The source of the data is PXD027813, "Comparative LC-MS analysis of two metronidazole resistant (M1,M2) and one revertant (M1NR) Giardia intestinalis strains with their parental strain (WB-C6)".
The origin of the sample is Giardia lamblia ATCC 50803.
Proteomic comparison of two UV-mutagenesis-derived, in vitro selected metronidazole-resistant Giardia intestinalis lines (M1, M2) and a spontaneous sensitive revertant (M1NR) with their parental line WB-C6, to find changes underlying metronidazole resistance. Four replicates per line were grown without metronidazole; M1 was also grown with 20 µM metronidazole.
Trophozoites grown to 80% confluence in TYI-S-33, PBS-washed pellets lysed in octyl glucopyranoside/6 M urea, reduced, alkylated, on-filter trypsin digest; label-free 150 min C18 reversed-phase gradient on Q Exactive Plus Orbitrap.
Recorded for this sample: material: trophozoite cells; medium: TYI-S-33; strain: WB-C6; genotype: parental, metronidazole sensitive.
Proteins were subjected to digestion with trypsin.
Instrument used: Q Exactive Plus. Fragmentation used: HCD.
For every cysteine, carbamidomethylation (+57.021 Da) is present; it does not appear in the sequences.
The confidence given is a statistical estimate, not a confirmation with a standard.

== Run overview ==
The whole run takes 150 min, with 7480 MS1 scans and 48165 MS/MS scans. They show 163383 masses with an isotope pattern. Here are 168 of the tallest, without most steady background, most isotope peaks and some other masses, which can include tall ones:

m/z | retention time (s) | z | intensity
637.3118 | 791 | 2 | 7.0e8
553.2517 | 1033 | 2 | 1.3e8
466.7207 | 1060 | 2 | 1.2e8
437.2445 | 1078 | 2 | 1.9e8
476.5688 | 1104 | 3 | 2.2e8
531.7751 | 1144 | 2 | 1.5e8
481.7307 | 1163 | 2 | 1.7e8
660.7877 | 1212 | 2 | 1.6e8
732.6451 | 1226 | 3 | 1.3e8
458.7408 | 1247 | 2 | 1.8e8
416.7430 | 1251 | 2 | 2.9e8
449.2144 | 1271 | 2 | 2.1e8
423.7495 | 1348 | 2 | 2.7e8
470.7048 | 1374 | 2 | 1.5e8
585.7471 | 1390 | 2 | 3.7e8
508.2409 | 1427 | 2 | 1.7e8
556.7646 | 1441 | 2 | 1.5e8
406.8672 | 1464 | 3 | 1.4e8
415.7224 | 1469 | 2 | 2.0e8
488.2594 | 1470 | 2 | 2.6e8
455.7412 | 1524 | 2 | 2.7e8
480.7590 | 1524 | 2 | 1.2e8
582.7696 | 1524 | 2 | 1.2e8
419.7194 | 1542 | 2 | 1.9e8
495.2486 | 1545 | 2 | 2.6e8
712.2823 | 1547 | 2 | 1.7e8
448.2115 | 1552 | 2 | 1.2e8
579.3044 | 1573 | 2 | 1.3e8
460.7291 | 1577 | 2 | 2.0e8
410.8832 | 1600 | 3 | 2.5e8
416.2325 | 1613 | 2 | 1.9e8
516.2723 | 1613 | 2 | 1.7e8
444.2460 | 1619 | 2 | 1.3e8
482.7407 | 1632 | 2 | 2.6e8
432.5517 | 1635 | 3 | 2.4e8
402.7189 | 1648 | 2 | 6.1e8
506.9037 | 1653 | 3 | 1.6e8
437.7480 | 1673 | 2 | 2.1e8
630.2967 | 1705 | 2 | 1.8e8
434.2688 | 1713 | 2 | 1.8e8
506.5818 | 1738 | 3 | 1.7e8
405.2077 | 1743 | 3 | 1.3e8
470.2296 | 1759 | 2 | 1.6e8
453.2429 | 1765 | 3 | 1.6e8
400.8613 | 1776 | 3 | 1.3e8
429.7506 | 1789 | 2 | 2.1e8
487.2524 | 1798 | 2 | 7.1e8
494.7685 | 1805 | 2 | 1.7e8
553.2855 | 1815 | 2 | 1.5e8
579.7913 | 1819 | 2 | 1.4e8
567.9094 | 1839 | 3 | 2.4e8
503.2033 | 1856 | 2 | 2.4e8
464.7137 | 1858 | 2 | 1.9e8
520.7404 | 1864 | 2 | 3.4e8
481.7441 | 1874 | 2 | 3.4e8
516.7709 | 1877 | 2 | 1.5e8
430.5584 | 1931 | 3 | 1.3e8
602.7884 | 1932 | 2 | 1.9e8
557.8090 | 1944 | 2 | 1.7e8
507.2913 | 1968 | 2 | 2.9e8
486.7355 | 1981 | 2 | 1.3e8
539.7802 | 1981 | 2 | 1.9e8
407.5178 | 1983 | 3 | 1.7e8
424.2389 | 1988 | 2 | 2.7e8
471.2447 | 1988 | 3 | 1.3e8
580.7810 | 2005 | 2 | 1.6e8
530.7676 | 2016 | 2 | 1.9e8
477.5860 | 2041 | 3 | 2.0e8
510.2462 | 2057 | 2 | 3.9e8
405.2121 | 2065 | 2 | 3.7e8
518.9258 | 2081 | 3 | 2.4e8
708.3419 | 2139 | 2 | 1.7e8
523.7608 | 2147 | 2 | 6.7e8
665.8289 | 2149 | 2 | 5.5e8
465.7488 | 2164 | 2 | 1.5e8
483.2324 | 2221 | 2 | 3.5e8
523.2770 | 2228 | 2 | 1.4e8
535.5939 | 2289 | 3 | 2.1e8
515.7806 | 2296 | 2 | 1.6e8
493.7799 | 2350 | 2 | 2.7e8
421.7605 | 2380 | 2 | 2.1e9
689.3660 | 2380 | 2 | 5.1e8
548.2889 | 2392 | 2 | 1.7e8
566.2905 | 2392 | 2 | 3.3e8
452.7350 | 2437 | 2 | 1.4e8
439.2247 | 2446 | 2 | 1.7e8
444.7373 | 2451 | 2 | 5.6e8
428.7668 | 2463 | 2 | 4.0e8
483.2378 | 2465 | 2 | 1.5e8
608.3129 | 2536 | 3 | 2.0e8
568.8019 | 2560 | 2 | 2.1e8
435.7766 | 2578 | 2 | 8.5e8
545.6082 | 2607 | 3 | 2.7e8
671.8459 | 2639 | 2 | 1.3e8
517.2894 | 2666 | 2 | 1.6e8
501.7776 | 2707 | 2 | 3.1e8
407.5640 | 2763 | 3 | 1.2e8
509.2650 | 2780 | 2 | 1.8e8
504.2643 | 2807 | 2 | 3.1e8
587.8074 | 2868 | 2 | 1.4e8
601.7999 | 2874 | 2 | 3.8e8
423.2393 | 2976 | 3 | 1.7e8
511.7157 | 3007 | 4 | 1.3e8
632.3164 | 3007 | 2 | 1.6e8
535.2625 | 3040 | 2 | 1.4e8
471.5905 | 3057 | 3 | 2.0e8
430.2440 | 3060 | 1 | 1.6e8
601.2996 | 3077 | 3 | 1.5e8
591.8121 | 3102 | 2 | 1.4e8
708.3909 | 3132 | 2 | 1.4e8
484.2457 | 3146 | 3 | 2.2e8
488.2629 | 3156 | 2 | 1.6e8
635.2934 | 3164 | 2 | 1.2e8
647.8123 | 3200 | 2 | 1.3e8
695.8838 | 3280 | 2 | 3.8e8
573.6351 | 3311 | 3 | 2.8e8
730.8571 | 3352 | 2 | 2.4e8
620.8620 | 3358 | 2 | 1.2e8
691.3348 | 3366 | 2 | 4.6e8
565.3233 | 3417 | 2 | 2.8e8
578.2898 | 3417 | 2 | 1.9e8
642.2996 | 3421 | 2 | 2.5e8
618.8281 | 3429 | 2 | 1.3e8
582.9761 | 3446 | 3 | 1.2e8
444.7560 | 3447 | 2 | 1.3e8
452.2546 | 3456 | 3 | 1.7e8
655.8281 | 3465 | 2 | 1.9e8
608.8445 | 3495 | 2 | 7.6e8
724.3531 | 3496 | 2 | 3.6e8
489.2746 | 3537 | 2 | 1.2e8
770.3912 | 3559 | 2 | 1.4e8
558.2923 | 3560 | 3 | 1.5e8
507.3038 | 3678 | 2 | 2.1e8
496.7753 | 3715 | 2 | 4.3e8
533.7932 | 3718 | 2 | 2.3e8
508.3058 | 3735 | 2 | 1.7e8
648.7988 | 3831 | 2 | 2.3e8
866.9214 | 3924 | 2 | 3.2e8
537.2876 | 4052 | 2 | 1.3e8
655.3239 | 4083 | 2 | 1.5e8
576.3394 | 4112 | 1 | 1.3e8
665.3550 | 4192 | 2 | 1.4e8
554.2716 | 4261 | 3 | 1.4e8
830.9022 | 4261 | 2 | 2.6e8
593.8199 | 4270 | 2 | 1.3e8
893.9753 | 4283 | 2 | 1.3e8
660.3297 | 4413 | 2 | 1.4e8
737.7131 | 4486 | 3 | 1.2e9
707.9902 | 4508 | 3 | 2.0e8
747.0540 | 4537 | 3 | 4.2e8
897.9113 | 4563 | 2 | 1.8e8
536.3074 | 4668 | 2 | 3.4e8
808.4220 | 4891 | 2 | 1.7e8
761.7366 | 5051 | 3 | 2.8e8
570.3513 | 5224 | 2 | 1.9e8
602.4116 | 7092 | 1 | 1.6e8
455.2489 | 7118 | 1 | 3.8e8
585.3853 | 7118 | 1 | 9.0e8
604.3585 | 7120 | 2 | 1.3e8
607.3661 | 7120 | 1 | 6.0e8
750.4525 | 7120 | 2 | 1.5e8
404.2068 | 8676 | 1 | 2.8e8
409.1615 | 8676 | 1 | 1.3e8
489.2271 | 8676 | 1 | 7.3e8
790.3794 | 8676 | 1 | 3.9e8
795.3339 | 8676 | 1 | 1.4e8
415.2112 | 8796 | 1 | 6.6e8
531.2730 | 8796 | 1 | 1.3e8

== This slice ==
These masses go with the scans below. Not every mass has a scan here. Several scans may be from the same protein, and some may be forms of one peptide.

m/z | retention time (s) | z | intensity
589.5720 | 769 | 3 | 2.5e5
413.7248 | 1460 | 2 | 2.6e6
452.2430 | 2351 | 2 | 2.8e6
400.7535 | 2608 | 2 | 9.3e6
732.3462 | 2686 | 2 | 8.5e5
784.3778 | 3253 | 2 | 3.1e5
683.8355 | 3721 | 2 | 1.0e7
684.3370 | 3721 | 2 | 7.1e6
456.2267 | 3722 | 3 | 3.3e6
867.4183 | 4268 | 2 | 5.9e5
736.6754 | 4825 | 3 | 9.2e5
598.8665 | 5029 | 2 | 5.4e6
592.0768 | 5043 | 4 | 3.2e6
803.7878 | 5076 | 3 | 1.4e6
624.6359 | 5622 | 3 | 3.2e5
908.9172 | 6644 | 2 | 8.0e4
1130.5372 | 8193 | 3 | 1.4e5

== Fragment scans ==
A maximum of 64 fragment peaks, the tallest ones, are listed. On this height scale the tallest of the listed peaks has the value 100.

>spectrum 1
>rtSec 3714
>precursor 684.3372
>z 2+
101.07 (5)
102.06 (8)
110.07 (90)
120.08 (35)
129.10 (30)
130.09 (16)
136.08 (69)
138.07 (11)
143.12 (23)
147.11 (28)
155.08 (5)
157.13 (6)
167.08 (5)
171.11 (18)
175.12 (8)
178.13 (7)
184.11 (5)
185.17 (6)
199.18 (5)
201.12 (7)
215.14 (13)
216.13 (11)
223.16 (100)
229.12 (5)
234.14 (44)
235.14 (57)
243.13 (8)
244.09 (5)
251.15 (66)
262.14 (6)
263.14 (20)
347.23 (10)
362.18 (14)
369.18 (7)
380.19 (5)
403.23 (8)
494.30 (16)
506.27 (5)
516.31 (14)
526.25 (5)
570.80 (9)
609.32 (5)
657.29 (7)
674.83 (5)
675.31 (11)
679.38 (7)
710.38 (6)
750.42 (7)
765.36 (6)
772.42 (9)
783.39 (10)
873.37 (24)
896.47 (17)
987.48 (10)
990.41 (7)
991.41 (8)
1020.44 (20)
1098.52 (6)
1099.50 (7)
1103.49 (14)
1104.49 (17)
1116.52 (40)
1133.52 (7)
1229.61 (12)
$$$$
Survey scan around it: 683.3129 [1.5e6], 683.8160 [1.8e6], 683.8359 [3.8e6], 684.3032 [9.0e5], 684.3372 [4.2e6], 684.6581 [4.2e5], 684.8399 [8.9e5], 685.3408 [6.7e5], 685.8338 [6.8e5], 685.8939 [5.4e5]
Matches:
1) HIENYTDFLSK selected as M+1: 99%
Fragment matches: immonium E = 102.06, immonium H = 110.07, immonium F = 120.08, y(1)-H2O = 129.10, y(1)-NH3 = 130.09, immonium Y = 136.08, y(1) = 147.11, int(LS) = 201.12, int(IE-CO) = 215.14, y(2)-H2O = 216.13, a(2) = 223.16, y(2) = 234.14, int(IE) = 243.13, int(EN) = 244.09, b(2) = 251.15, y(3) = 347.23, b(3)-H2O = 362.18, b(3) = 380.19, y(4) = 494.30, y(5) = 609.32, b(5) = 657.29, p-H2O²⁺ = 674.83, y(6) = 710.38, b(7) = 873.37, y(8) = 987.48, b(8) = 1020.44, y(9)-H2O = 1098.52, y(9)-NH3 = 1099.50, y(9) = 1116.52, b(9) = 1133.52, y(10) = 1229.61

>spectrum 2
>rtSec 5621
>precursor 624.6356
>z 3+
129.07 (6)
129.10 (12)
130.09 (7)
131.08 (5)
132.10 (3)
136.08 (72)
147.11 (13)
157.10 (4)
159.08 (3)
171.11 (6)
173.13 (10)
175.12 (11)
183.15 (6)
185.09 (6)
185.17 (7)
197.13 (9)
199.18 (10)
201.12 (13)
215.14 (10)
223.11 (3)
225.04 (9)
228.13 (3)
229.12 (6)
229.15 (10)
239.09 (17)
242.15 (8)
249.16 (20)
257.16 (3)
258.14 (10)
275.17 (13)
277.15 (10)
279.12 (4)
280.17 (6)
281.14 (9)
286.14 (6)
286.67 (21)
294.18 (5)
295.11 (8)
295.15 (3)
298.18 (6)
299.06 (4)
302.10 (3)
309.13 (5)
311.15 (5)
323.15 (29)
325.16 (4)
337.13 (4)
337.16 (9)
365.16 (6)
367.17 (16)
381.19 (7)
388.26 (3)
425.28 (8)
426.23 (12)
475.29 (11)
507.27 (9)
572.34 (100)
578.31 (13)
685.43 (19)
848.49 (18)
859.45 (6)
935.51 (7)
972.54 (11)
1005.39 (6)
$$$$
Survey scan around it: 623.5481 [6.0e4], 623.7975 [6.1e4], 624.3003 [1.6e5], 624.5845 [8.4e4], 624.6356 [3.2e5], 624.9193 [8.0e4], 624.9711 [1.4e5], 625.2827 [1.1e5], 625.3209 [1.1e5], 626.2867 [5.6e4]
Matches:
1) GALGDEMDFSYLPSIQK selected as M+1: 99%
Fragment matches: b(2) = 129.07, y(1)-H2O = 129.10, y(1)-NH3 = 130.09, immonium Y = 136.08, y(1) = 147.11, int(PS-CO) = 157.10, int(LG) = 171.11, int(SI-CO) = 173.13, int(PS) = 185.09, int(SI) = 201.12, b(3) = 242.15, int(YL-CO) = 249.16, y(2)-H2O = 257.16, y(2)-NH3 = 258.14, y(2) = 275.17, int(YL) = 277.15, int(LPS-H2O) = 280.17, int(LGD) = 286.14, y(5)²⁺ = 286.67, int(LPS) = 298.18, int(GDE) = 302.10, y(3) = 388.26, int(PSIQ) = 426.23, y(4) = 475.29, y(5) = 572.34, y(6) = 685.43, y(7) = 848.49, y(8) = 935.51, b(10)-H2O = 1005.39

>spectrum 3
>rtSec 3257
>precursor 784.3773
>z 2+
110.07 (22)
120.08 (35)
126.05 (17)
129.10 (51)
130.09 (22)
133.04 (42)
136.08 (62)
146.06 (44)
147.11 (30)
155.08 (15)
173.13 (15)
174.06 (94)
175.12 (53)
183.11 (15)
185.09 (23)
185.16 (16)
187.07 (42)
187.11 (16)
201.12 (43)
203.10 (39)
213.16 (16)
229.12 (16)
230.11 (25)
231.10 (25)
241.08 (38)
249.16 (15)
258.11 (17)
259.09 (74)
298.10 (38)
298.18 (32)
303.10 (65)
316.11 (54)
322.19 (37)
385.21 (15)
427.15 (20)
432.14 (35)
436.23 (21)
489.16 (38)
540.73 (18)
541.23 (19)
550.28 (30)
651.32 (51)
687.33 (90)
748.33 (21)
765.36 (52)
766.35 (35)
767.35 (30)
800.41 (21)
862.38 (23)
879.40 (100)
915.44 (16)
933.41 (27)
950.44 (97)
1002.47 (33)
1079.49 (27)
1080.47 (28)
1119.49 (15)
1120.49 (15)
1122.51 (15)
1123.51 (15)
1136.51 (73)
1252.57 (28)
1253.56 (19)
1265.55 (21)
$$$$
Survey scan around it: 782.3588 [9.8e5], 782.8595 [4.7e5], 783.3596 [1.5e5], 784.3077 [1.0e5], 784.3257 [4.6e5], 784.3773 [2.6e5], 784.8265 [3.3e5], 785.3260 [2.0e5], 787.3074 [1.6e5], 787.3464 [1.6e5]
Matches:
1) TTISYSDIPEENAK: 99%
Fragment matches: y(1)-H2O = 129.10, y(1)-NH3 = 130.09, immonium Y = 136.08, y(1) = 147.11, b(2)-H2O = 185.09, y(2)-NH3 = 201.12, b(2) = 203.10, b(3)-H2O = 298.18, b(4)-H2O = 385.21, int(PEENA) = 541.23, y(6) = 687.33, y(7) = 800.41, y(8) = 915.44, y(9) = 1002.47, y(11) = 1252.57

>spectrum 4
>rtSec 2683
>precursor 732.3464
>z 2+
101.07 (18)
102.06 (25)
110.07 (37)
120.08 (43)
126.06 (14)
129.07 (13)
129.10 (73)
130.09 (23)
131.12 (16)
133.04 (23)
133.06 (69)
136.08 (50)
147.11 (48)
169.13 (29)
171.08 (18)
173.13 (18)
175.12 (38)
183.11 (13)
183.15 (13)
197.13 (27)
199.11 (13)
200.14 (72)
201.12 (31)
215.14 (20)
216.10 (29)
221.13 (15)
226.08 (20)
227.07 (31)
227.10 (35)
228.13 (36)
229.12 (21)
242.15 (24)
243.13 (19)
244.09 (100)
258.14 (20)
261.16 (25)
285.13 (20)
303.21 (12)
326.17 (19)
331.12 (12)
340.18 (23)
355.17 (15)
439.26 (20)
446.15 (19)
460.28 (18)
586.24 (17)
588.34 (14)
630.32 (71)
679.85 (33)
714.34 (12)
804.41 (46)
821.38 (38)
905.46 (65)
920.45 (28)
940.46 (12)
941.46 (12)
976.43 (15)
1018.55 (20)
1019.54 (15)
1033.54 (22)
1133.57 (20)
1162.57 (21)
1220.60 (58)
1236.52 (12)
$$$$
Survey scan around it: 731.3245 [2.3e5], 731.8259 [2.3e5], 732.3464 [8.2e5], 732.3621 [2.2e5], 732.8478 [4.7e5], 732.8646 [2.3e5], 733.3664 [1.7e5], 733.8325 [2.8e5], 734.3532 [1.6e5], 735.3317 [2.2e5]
Matches:
1) DQSDLTSEQALEK: 99%
Fragment matches: immonium Q = 101.07, immonium E = 102.06, y(1)-H2O = 129.10, y(1)-NH3 = 130.09, y(1) = 147.11, a(2) = 216.10, b(2)-H2O = 226.08, b(2)-NH3 = 227.07, b(2) = 244.09, y(2)-H2O = 258.14, b(3) = 331.12, b(4) = 446.15, y(4) = 460.28, y(5) = 588.34, y(7) = 804.41, y(8) = 905.46, y(9) = 1018.55, y(10) = 1133.57, y(11) = 1220.60

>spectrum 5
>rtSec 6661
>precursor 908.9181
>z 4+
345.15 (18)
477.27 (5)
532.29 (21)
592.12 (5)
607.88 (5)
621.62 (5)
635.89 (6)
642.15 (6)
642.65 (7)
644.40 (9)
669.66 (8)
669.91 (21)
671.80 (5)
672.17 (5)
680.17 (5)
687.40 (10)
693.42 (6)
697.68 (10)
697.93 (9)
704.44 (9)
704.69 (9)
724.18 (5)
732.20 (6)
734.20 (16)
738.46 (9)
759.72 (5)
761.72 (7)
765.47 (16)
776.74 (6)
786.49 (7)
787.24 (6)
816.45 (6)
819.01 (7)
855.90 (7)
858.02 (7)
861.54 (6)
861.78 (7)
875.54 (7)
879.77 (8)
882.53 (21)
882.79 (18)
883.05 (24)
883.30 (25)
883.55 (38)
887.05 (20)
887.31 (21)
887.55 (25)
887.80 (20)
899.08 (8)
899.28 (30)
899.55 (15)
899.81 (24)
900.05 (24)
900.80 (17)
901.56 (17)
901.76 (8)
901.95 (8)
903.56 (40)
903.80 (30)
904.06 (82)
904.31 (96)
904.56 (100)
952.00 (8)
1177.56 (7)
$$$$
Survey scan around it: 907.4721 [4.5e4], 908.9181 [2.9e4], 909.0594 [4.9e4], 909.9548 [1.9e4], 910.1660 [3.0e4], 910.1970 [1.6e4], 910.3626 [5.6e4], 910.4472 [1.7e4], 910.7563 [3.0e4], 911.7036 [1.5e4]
Matches: unassigned

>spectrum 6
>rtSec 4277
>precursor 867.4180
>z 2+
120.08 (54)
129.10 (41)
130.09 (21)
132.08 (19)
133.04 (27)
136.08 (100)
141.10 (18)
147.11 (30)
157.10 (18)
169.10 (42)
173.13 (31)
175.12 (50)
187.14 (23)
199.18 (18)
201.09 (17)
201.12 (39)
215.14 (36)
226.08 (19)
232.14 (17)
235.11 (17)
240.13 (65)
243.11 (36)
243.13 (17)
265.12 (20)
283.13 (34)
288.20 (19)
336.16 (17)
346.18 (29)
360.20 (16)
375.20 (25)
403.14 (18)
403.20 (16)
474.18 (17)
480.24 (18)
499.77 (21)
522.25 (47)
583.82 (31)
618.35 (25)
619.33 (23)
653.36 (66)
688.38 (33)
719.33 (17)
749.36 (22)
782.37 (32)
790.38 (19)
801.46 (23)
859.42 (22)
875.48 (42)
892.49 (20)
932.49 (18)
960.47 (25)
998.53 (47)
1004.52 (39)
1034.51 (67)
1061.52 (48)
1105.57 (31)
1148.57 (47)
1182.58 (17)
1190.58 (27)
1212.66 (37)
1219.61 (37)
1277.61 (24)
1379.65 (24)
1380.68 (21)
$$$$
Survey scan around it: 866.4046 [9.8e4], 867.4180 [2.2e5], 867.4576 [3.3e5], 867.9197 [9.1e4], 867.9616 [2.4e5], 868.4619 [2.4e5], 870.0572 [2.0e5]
Matches:
1) LGPSCNTEGSIAQMIR: 99%
Fragment matches: immonium C(cam) = 133.04, y(1) = 175.12, y(2) = 288.20, y(14)²⁺ = 782.37, y(8) = 875.48, y(9) = 1004.52, y(10) = 1105.57, y(11) = 1219.61, y(12) = 1379.65

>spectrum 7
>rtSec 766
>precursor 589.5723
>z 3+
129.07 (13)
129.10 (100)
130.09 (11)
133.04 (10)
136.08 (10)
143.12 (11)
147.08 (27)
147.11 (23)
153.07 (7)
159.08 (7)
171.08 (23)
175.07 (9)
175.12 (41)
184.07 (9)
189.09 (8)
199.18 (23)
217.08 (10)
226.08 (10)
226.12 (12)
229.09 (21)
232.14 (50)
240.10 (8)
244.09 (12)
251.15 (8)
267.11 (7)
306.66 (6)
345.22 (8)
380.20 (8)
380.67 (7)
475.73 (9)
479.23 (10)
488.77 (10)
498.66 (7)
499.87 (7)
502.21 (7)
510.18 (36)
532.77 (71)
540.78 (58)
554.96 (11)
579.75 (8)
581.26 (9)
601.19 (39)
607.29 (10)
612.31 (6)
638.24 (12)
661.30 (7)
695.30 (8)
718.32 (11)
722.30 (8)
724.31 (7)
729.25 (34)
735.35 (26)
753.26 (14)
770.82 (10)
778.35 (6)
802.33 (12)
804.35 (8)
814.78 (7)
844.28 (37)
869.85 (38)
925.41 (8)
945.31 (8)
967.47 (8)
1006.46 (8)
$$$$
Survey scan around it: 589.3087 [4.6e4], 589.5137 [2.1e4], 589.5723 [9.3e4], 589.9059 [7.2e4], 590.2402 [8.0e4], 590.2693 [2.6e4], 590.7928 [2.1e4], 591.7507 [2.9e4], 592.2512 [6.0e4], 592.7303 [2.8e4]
Matches: not identified

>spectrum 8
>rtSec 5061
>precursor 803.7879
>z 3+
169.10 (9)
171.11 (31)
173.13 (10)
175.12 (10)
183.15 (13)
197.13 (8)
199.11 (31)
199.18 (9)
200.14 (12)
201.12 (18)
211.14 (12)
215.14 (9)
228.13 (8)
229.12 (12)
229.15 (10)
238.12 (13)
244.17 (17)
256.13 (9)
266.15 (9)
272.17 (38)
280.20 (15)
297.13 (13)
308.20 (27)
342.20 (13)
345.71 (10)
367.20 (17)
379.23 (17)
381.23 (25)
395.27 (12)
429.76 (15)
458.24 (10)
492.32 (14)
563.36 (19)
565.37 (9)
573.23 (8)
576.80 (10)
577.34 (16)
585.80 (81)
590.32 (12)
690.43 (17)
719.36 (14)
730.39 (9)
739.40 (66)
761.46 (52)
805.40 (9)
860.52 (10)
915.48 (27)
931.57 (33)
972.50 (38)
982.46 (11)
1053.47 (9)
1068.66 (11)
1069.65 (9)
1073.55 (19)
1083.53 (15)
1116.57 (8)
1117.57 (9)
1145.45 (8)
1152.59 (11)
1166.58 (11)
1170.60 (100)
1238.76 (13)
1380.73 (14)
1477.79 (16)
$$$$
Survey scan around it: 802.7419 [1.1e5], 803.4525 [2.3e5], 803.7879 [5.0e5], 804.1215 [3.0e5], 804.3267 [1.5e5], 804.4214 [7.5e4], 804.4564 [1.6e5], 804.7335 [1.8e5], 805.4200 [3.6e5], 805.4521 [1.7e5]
Matches:
1) AVPTPAPIIAPPIPTGPVESATSPK selected as M+1: 90%
Fragment matches: int(PA) = 169.10, b(2) = 171.11, int(PI-CO) = 183.15, int(VP) = 197.13, int(PT) = 199.11, int(VE-CO) = 201.12, int(PI) = 211.14, int(VE) = 229.12, int(PTG-H2O) = 238.12, y(2) = 244.17, int(PTG) = 256.13, int(PAP) = 266.15, int(PPI) = 308.20, int(PTPA) = 367.20, int(PAPI) = 379.23, int(APII) = 395.27, y(9)²⁺ = 458.24, int(PAPII) = 492.32, int(PAPIIA) = 563.36, y(12)-H2O²⁺ = 576.80, int(PTPAPI) = 577.34, y(12)²⁺ = 585.80, y(6) = 590.32, y(7) = 719.36, y(15)-H2O²⁺ = 730.39, y(15)²⁺ = 739.40, b(9) = 860.52, y(9) = 915.48, b(10) = 931.57, y(10) = 972.50, y(11) = 1073.55, y(12)-H2O = 1152.59, y(12) = 1170.60, b(13) = 1238.76, y(14) = 1380.73, y(15) = 1477.79

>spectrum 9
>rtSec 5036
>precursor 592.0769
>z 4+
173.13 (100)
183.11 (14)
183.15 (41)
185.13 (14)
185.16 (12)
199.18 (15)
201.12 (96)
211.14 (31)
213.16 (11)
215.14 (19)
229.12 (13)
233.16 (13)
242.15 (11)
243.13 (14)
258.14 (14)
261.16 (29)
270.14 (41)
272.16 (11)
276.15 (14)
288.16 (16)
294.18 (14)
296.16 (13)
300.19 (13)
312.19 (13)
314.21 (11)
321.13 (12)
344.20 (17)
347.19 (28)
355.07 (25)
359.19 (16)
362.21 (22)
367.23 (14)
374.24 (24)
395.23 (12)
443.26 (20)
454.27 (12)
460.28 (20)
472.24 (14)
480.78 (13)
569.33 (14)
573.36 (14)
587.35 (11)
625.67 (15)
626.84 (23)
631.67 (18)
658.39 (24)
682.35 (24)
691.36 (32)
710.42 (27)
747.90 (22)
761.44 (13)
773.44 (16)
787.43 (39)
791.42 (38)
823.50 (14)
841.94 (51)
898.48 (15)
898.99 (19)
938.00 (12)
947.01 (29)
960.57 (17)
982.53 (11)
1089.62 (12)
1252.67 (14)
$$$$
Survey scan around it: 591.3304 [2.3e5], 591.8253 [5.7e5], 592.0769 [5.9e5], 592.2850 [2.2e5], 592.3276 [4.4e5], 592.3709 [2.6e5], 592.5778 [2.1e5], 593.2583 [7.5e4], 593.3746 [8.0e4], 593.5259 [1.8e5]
Matches:
1) LSSIAPLTSLEYEHLHLLAEK selected as M+1: 99%
Fragment matches: a(2) = 173.13, b(2)-H2O = 183.11, int(PL-CO) = 183.15, int(IA) = 185.13, b(2) = 201.12, int(PL) = 211.14, int(LT) = 215.14, int(LE) = 243.13, y(2)-H2O = 258.14, b(3)-H2O = 270.14, int(SIA) = 272.16, y(2) = 276.15, b(3) = 288.16, int(PLT-H2O) = 294.18, int(PLT) = 312.19, y(3) = 347.19, int(SSIA) = 359.19, y(4) = 460.28, y(8)²⁺ = 480.78, b(6) = 569.33, y(5) = 573.36, y(10)²⁺ = 626.84, y(16)³⁺ = 631.67, y(11)-H2O²⁺ = 682.35, y(11)²⁺ = 691.36, y(6) = 710.42, y(12)²⁺ = 747.90, y(13)²⁺ = 791.42, y(7) = 823.50, y(14)²⁺ = 841.94, y(15)²⁺ = 898.48, y(15)²⁺ 13C = 898.99, y(16)-H2O²⁺ = 938.00, y(16)²⁺ = 947.01, y(8) = 960.57, y(17)²⁺ = 982.53, y(10) = 1252.67

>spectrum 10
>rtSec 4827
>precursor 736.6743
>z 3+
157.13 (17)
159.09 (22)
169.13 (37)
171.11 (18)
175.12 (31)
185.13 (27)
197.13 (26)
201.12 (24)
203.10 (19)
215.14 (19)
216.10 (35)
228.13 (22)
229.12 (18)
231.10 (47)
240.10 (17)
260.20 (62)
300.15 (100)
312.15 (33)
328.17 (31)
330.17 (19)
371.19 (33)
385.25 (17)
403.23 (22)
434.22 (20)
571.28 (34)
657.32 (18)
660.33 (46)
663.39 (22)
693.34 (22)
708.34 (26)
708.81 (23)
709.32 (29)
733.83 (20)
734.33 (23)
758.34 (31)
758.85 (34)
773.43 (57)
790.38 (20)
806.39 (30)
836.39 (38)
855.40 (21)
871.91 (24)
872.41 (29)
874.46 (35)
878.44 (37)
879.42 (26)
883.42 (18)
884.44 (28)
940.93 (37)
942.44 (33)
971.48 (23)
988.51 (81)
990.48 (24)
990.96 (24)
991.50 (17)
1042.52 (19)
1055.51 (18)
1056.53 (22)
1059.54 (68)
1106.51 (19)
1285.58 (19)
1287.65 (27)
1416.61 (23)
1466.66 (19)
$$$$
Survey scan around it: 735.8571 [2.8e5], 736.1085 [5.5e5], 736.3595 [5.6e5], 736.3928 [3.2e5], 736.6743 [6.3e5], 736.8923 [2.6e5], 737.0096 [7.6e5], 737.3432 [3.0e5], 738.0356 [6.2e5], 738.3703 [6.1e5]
Matches:
1) MPVDWICYSHINTESDIK: 90%
Fragment matches: immonium W = 159.09, y(2) = 260.20, b(3) = 328.17, y(12)²⁺ = 733.83, y(12)²⁺ 13C = 734.33, b(12)²⁺ = 758.85, y(13)²⁺ = 790.38, y(7) = 806.39, y(14)²⁺ = 883.42, y(15)²⁺ = 940.93, y(9) = 1056.53, y(12) = 1466.66
Further peaks fit a co-eluting peptide: IADLANTIDELQR (2+, m/z 736.39): y(1) = 175.12, b(2) = 185.13, b(3) = 300.15, y(5) = 660.33, y(7) = 874.46, y(8) = 988.51, y(9) = 1059.54, y(11) = 1287.65

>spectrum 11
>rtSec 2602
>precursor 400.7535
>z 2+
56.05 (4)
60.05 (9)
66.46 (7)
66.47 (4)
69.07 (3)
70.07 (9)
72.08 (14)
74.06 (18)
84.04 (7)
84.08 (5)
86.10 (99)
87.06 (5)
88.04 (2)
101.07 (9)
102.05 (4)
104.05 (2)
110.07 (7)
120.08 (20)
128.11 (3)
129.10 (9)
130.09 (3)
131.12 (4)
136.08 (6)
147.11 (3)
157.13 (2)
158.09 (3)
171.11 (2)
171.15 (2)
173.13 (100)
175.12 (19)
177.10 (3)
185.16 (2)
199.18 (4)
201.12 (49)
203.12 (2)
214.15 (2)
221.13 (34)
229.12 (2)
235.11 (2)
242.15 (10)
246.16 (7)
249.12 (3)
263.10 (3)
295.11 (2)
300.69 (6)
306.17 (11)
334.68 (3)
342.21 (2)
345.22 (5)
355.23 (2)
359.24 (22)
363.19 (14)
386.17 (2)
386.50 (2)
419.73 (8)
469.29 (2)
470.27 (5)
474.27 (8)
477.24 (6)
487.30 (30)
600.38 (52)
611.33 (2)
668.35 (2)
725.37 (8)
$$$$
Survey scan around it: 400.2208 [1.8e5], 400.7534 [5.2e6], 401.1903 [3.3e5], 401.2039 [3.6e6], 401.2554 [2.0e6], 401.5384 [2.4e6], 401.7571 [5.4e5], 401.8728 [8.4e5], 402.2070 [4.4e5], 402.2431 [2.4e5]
Matches:
1) SIIQIAR: 99%
Fragment matches: a(1) = 60.05, immonium Q-NH3 = 84.04, immonium L/I = 86.10, immonium Q = 101.07, y(1)-NH3 = 158.09, a(2) = 173.13, y(1) = 175.12, b(2) = 201.12, int(IQ-CO) = 214.15, int(IQ) = 242.15, y(2) = 246.16, y(5)²⁺ = 300.69, y(3)-NH3 = 342.21, int(IIQ) = 355.23, y(3) = 359.24, y(4)-H2O = 469.29, y(4)-NH3 = 470.27, y(4) = 487.30, y(5) = 600.38

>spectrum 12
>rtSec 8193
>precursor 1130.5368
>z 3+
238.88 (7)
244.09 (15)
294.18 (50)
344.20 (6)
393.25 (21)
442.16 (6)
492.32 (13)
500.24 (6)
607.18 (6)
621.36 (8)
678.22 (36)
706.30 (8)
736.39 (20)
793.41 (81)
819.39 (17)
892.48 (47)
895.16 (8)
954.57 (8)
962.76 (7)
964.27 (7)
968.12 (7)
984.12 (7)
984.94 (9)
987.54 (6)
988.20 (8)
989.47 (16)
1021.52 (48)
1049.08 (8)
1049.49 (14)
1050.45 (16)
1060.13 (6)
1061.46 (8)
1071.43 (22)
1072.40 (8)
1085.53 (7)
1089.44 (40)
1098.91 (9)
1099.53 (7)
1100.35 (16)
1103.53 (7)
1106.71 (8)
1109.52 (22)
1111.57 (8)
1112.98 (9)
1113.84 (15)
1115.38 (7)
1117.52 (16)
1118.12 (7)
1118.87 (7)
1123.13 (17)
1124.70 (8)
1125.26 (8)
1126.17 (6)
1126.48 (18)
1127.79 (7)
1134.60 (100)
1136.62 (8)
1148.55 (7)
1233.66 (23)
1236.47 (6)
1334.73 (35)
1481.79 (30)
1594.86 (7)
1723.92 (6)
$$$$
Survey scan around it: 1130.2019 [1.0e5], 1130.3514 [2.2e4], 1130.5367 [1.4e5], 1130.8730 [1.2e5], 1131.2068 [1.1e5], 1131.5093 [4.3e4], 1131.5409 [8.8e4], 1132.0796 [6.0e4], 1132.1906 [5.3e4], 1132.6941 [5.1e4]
Matches:
1) AMECDAPNTVFVNESEIFTVIEVGDEVVFK selected as M+1: 98%
Fragment matches: int(NE) = 244.09, y(2) = 294.18, y(3) = 393.25, y(4) = 492.32, b(5) = 607.18, y(5) = 621.36, b(6) = 678.22, y(6) = 736.39, y(7) = 793.41, y(8) = 892.48, y(9) = 1021.52, b(10)-H2O = 1071.43, b(10)-NH3 = 1072.40, b(10) = 1089.44, y(10) = 1134.60, y(11) = 1233.66, y(12) = 1334.73, y(13) = 1481.79, y(14) = 1594.86, y(15) = 1723.92

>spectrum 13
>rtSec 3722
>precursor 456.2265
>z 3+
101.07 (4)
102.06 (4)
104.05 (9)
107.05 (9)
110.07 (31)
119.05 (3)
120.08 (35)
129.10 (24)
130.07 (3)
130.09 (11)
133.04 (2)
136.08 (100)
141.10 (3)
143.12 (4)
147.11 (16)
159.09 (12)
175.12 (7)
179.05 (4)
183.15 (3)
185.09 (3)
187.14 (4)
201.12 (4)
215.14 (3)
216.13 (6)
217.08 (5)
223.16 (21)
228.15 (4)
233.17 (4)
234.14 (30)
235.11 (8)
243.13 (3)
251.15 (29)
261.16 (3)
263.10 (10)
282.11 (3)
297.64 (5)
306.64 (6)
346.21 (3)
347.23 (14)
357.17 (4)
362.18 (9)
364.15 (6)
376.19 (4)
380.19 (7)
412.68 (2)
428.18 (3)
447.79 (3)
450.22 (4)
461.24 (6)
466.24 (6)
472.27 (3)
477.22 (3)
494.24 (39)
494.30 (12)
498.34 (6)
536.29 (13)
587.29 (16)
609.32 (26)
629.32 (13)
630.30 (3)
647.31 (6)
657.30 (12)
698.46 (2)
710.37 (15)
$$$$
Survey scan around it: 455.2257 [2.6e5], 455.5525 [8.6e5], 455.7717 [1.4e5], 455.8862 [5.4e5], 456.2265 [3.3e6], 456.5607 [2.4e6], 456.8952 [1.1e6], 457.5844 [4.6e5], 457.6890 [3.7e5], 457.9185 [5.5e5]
Matches:
1) HIENYTDFLSK: 99%
Fragment matches: immonium E = 102.06, immonium H = 110.07, immonium F = 120.08, y(1)-H2O = 129.10, y(1)-NH3 = 130.09, immonium Y = 136.08, y(1) = 147.11, int(LS) = 201.12, int(IE-CO) = 215.14, y(2)-H2O = 216.13, int(TD) = 217.08, a(2) = 223.16, int(FL-CO) = 233.17, y(2) = 234.14, int(DF-CO) = 235.11, int(IE) = 243.13, b(2) = 251.15, int(FL) = 261.16, int(DF) = 263.10, y(3) = 347.23, b(3)-H2O = 362.18, int(TDF) = 364.15, int(DFL) = 376.19, b(3) = 380.19, b(7)-H2O²⁺ = 428.18, p-H2O³⁺ = 450.22, a(4) = 466.24, b(4) = 494.24, y(4) = 494.30, y(5) = 609.32, b(5) = 657.30, y(6) = 710.37
Further peaks fit a co-eluting peptide: RAPFDMWDAQK (3+, m/z 455.55): b(2) = 228.15, y(3) = 346.21, y(4) = 461.24, b(4) = 472.27, b(5) = 587.29, y(5) = 647.31

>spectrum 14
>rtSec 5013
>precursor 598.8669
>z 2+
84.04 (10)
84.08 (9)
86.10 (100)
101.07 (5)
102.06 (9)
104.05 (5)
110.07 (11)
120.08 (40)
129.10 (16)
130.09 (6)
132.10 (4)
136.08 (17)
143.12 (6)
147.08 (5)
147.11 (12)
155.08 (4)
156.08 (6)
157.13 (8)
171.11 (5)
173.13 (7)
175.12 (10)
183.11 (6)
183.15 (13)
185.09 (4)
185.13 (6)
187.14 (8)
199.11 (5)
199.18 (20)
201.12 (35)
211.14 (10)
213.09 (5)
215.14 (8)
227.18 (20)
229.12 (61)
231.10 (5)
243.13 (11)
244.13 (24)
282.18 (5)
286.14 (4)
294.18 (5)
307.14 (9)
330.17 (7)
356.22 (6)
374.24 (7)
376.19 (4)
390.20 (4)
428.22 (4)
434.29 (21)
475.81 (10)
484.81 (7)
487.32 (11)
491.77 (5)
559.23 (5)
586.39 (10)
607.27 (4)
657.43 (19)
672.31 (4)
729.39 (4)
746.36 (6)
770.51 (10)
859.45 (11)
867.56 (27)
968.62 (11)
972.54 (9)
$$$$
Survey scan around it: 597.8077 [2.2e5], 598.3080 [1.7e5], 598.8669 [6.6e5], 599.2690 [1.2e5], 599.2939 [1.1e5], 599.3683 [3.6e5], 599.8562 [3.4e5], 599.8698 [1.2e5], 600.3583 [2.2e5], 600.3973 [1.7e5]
Matches:
1) VETPLAVLNLK: 99%
Fragment matches: immonium E-H2O = 84.04, immonium K-NH3 = 84.08, immonium L/I = 86.10, immonium E = 102.06, y(1)-H2O = 129.10, y(1)-NH3 = 130.09, int(AV-CO) = 143.12, y(1) = 147.11, int(LA-CO) = 157.13, int(AV) = 171.11, int(PL-CO) = 183.15, int(LA) = 185.13, int(TP) = 199.11, a(2) = 201.12, int(PL) = 211.14, int(ET-H2O) = 213.09, b(2) = 229.12, int(ET) = 231.10, int(PLA) = 282.18, b(3) = 330.17, y(3) = 374.24, y(8)²⁺ = 434.29, y(9)-H2O²⁺ = 475.81, y(9)²⁺ = 484.81, y(4) = 487.32, y(5) = 586.39, y(6) = 657.43, y(7) = 770.51, y(8) = 867.56, y(9) = 968.62

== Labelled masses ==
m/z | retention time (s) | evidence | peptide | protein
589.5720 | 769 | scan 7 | unlabelled | -
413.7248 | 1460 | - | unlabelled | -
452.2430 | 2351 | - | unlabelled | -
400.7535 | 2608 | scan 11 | SIIQIAR | Pyruvate kinase (A8BW44)
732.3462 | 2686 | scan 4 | DQSDLTSEQALEK | Uncharacterized protein (A8BB03)
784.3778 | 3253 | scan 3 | TTISYSDIPEENAK | Uncharacterized protein (A8BB03)
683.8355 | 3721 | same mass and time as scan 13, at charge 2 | HIENYTDFLSK | Pyruvate kinase (A8BW44)
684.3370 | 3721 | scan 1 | HIENYTDFLSK selected as M+1 | Pyruvate kinase (A8BW44)
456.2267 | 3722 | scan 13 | HIENYTDFLSK | Pyruvate kinase (A8BW44)
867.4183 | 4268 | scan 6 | LGPSCNTEGSIAQMIR | Pyruvate kinase (A8BW44)
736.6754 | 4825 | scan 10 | MPVDWICYSHINTESDIK | Pyruvate kinase (A8BW44)
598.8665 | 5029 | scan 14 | VETPLAVLNLK | Pyruvate kinase (A8BW44)
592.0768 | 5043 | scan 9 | LSSIAPLTSLEYEHLHLLAEK selected as M+1 | Pyruvate kinase (A8BW44)
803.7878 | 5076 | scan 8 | AVPTPAPIIAPPIPTGPVESATSPK selected as M+1 | Pyruvate kinase (A8BW44)
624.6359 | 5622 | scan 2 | GALGDEMDFSYLPSIQK selected as M+1 | Pyruvate kinase (A8BW44)
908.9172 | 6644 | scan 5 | unlabelled | -
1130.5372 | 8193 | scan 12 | AMECDAPNTVFVNESEIFTVIEVGDEVVFK selected as M+1 | Pyruvate kinase (A8BW44)

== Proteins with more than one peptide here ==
- Scans 1, 2, 6, 8, 9, 10, 11, 12, 13 and 14: 9 peptides of Pyruvate kinase (GL50803_003206, A8BW44). These scans cover residues 46-61, 135-164, 206-255, 268-278, 292-315 and 552-576 of its 654 residues.
- Scans 3 and 4: 2 peptides of Uncharacterized protein (GL50803_0010813, A8BB03). These scans cover residues 319-331 and 1017-1030 of its 2345 residues.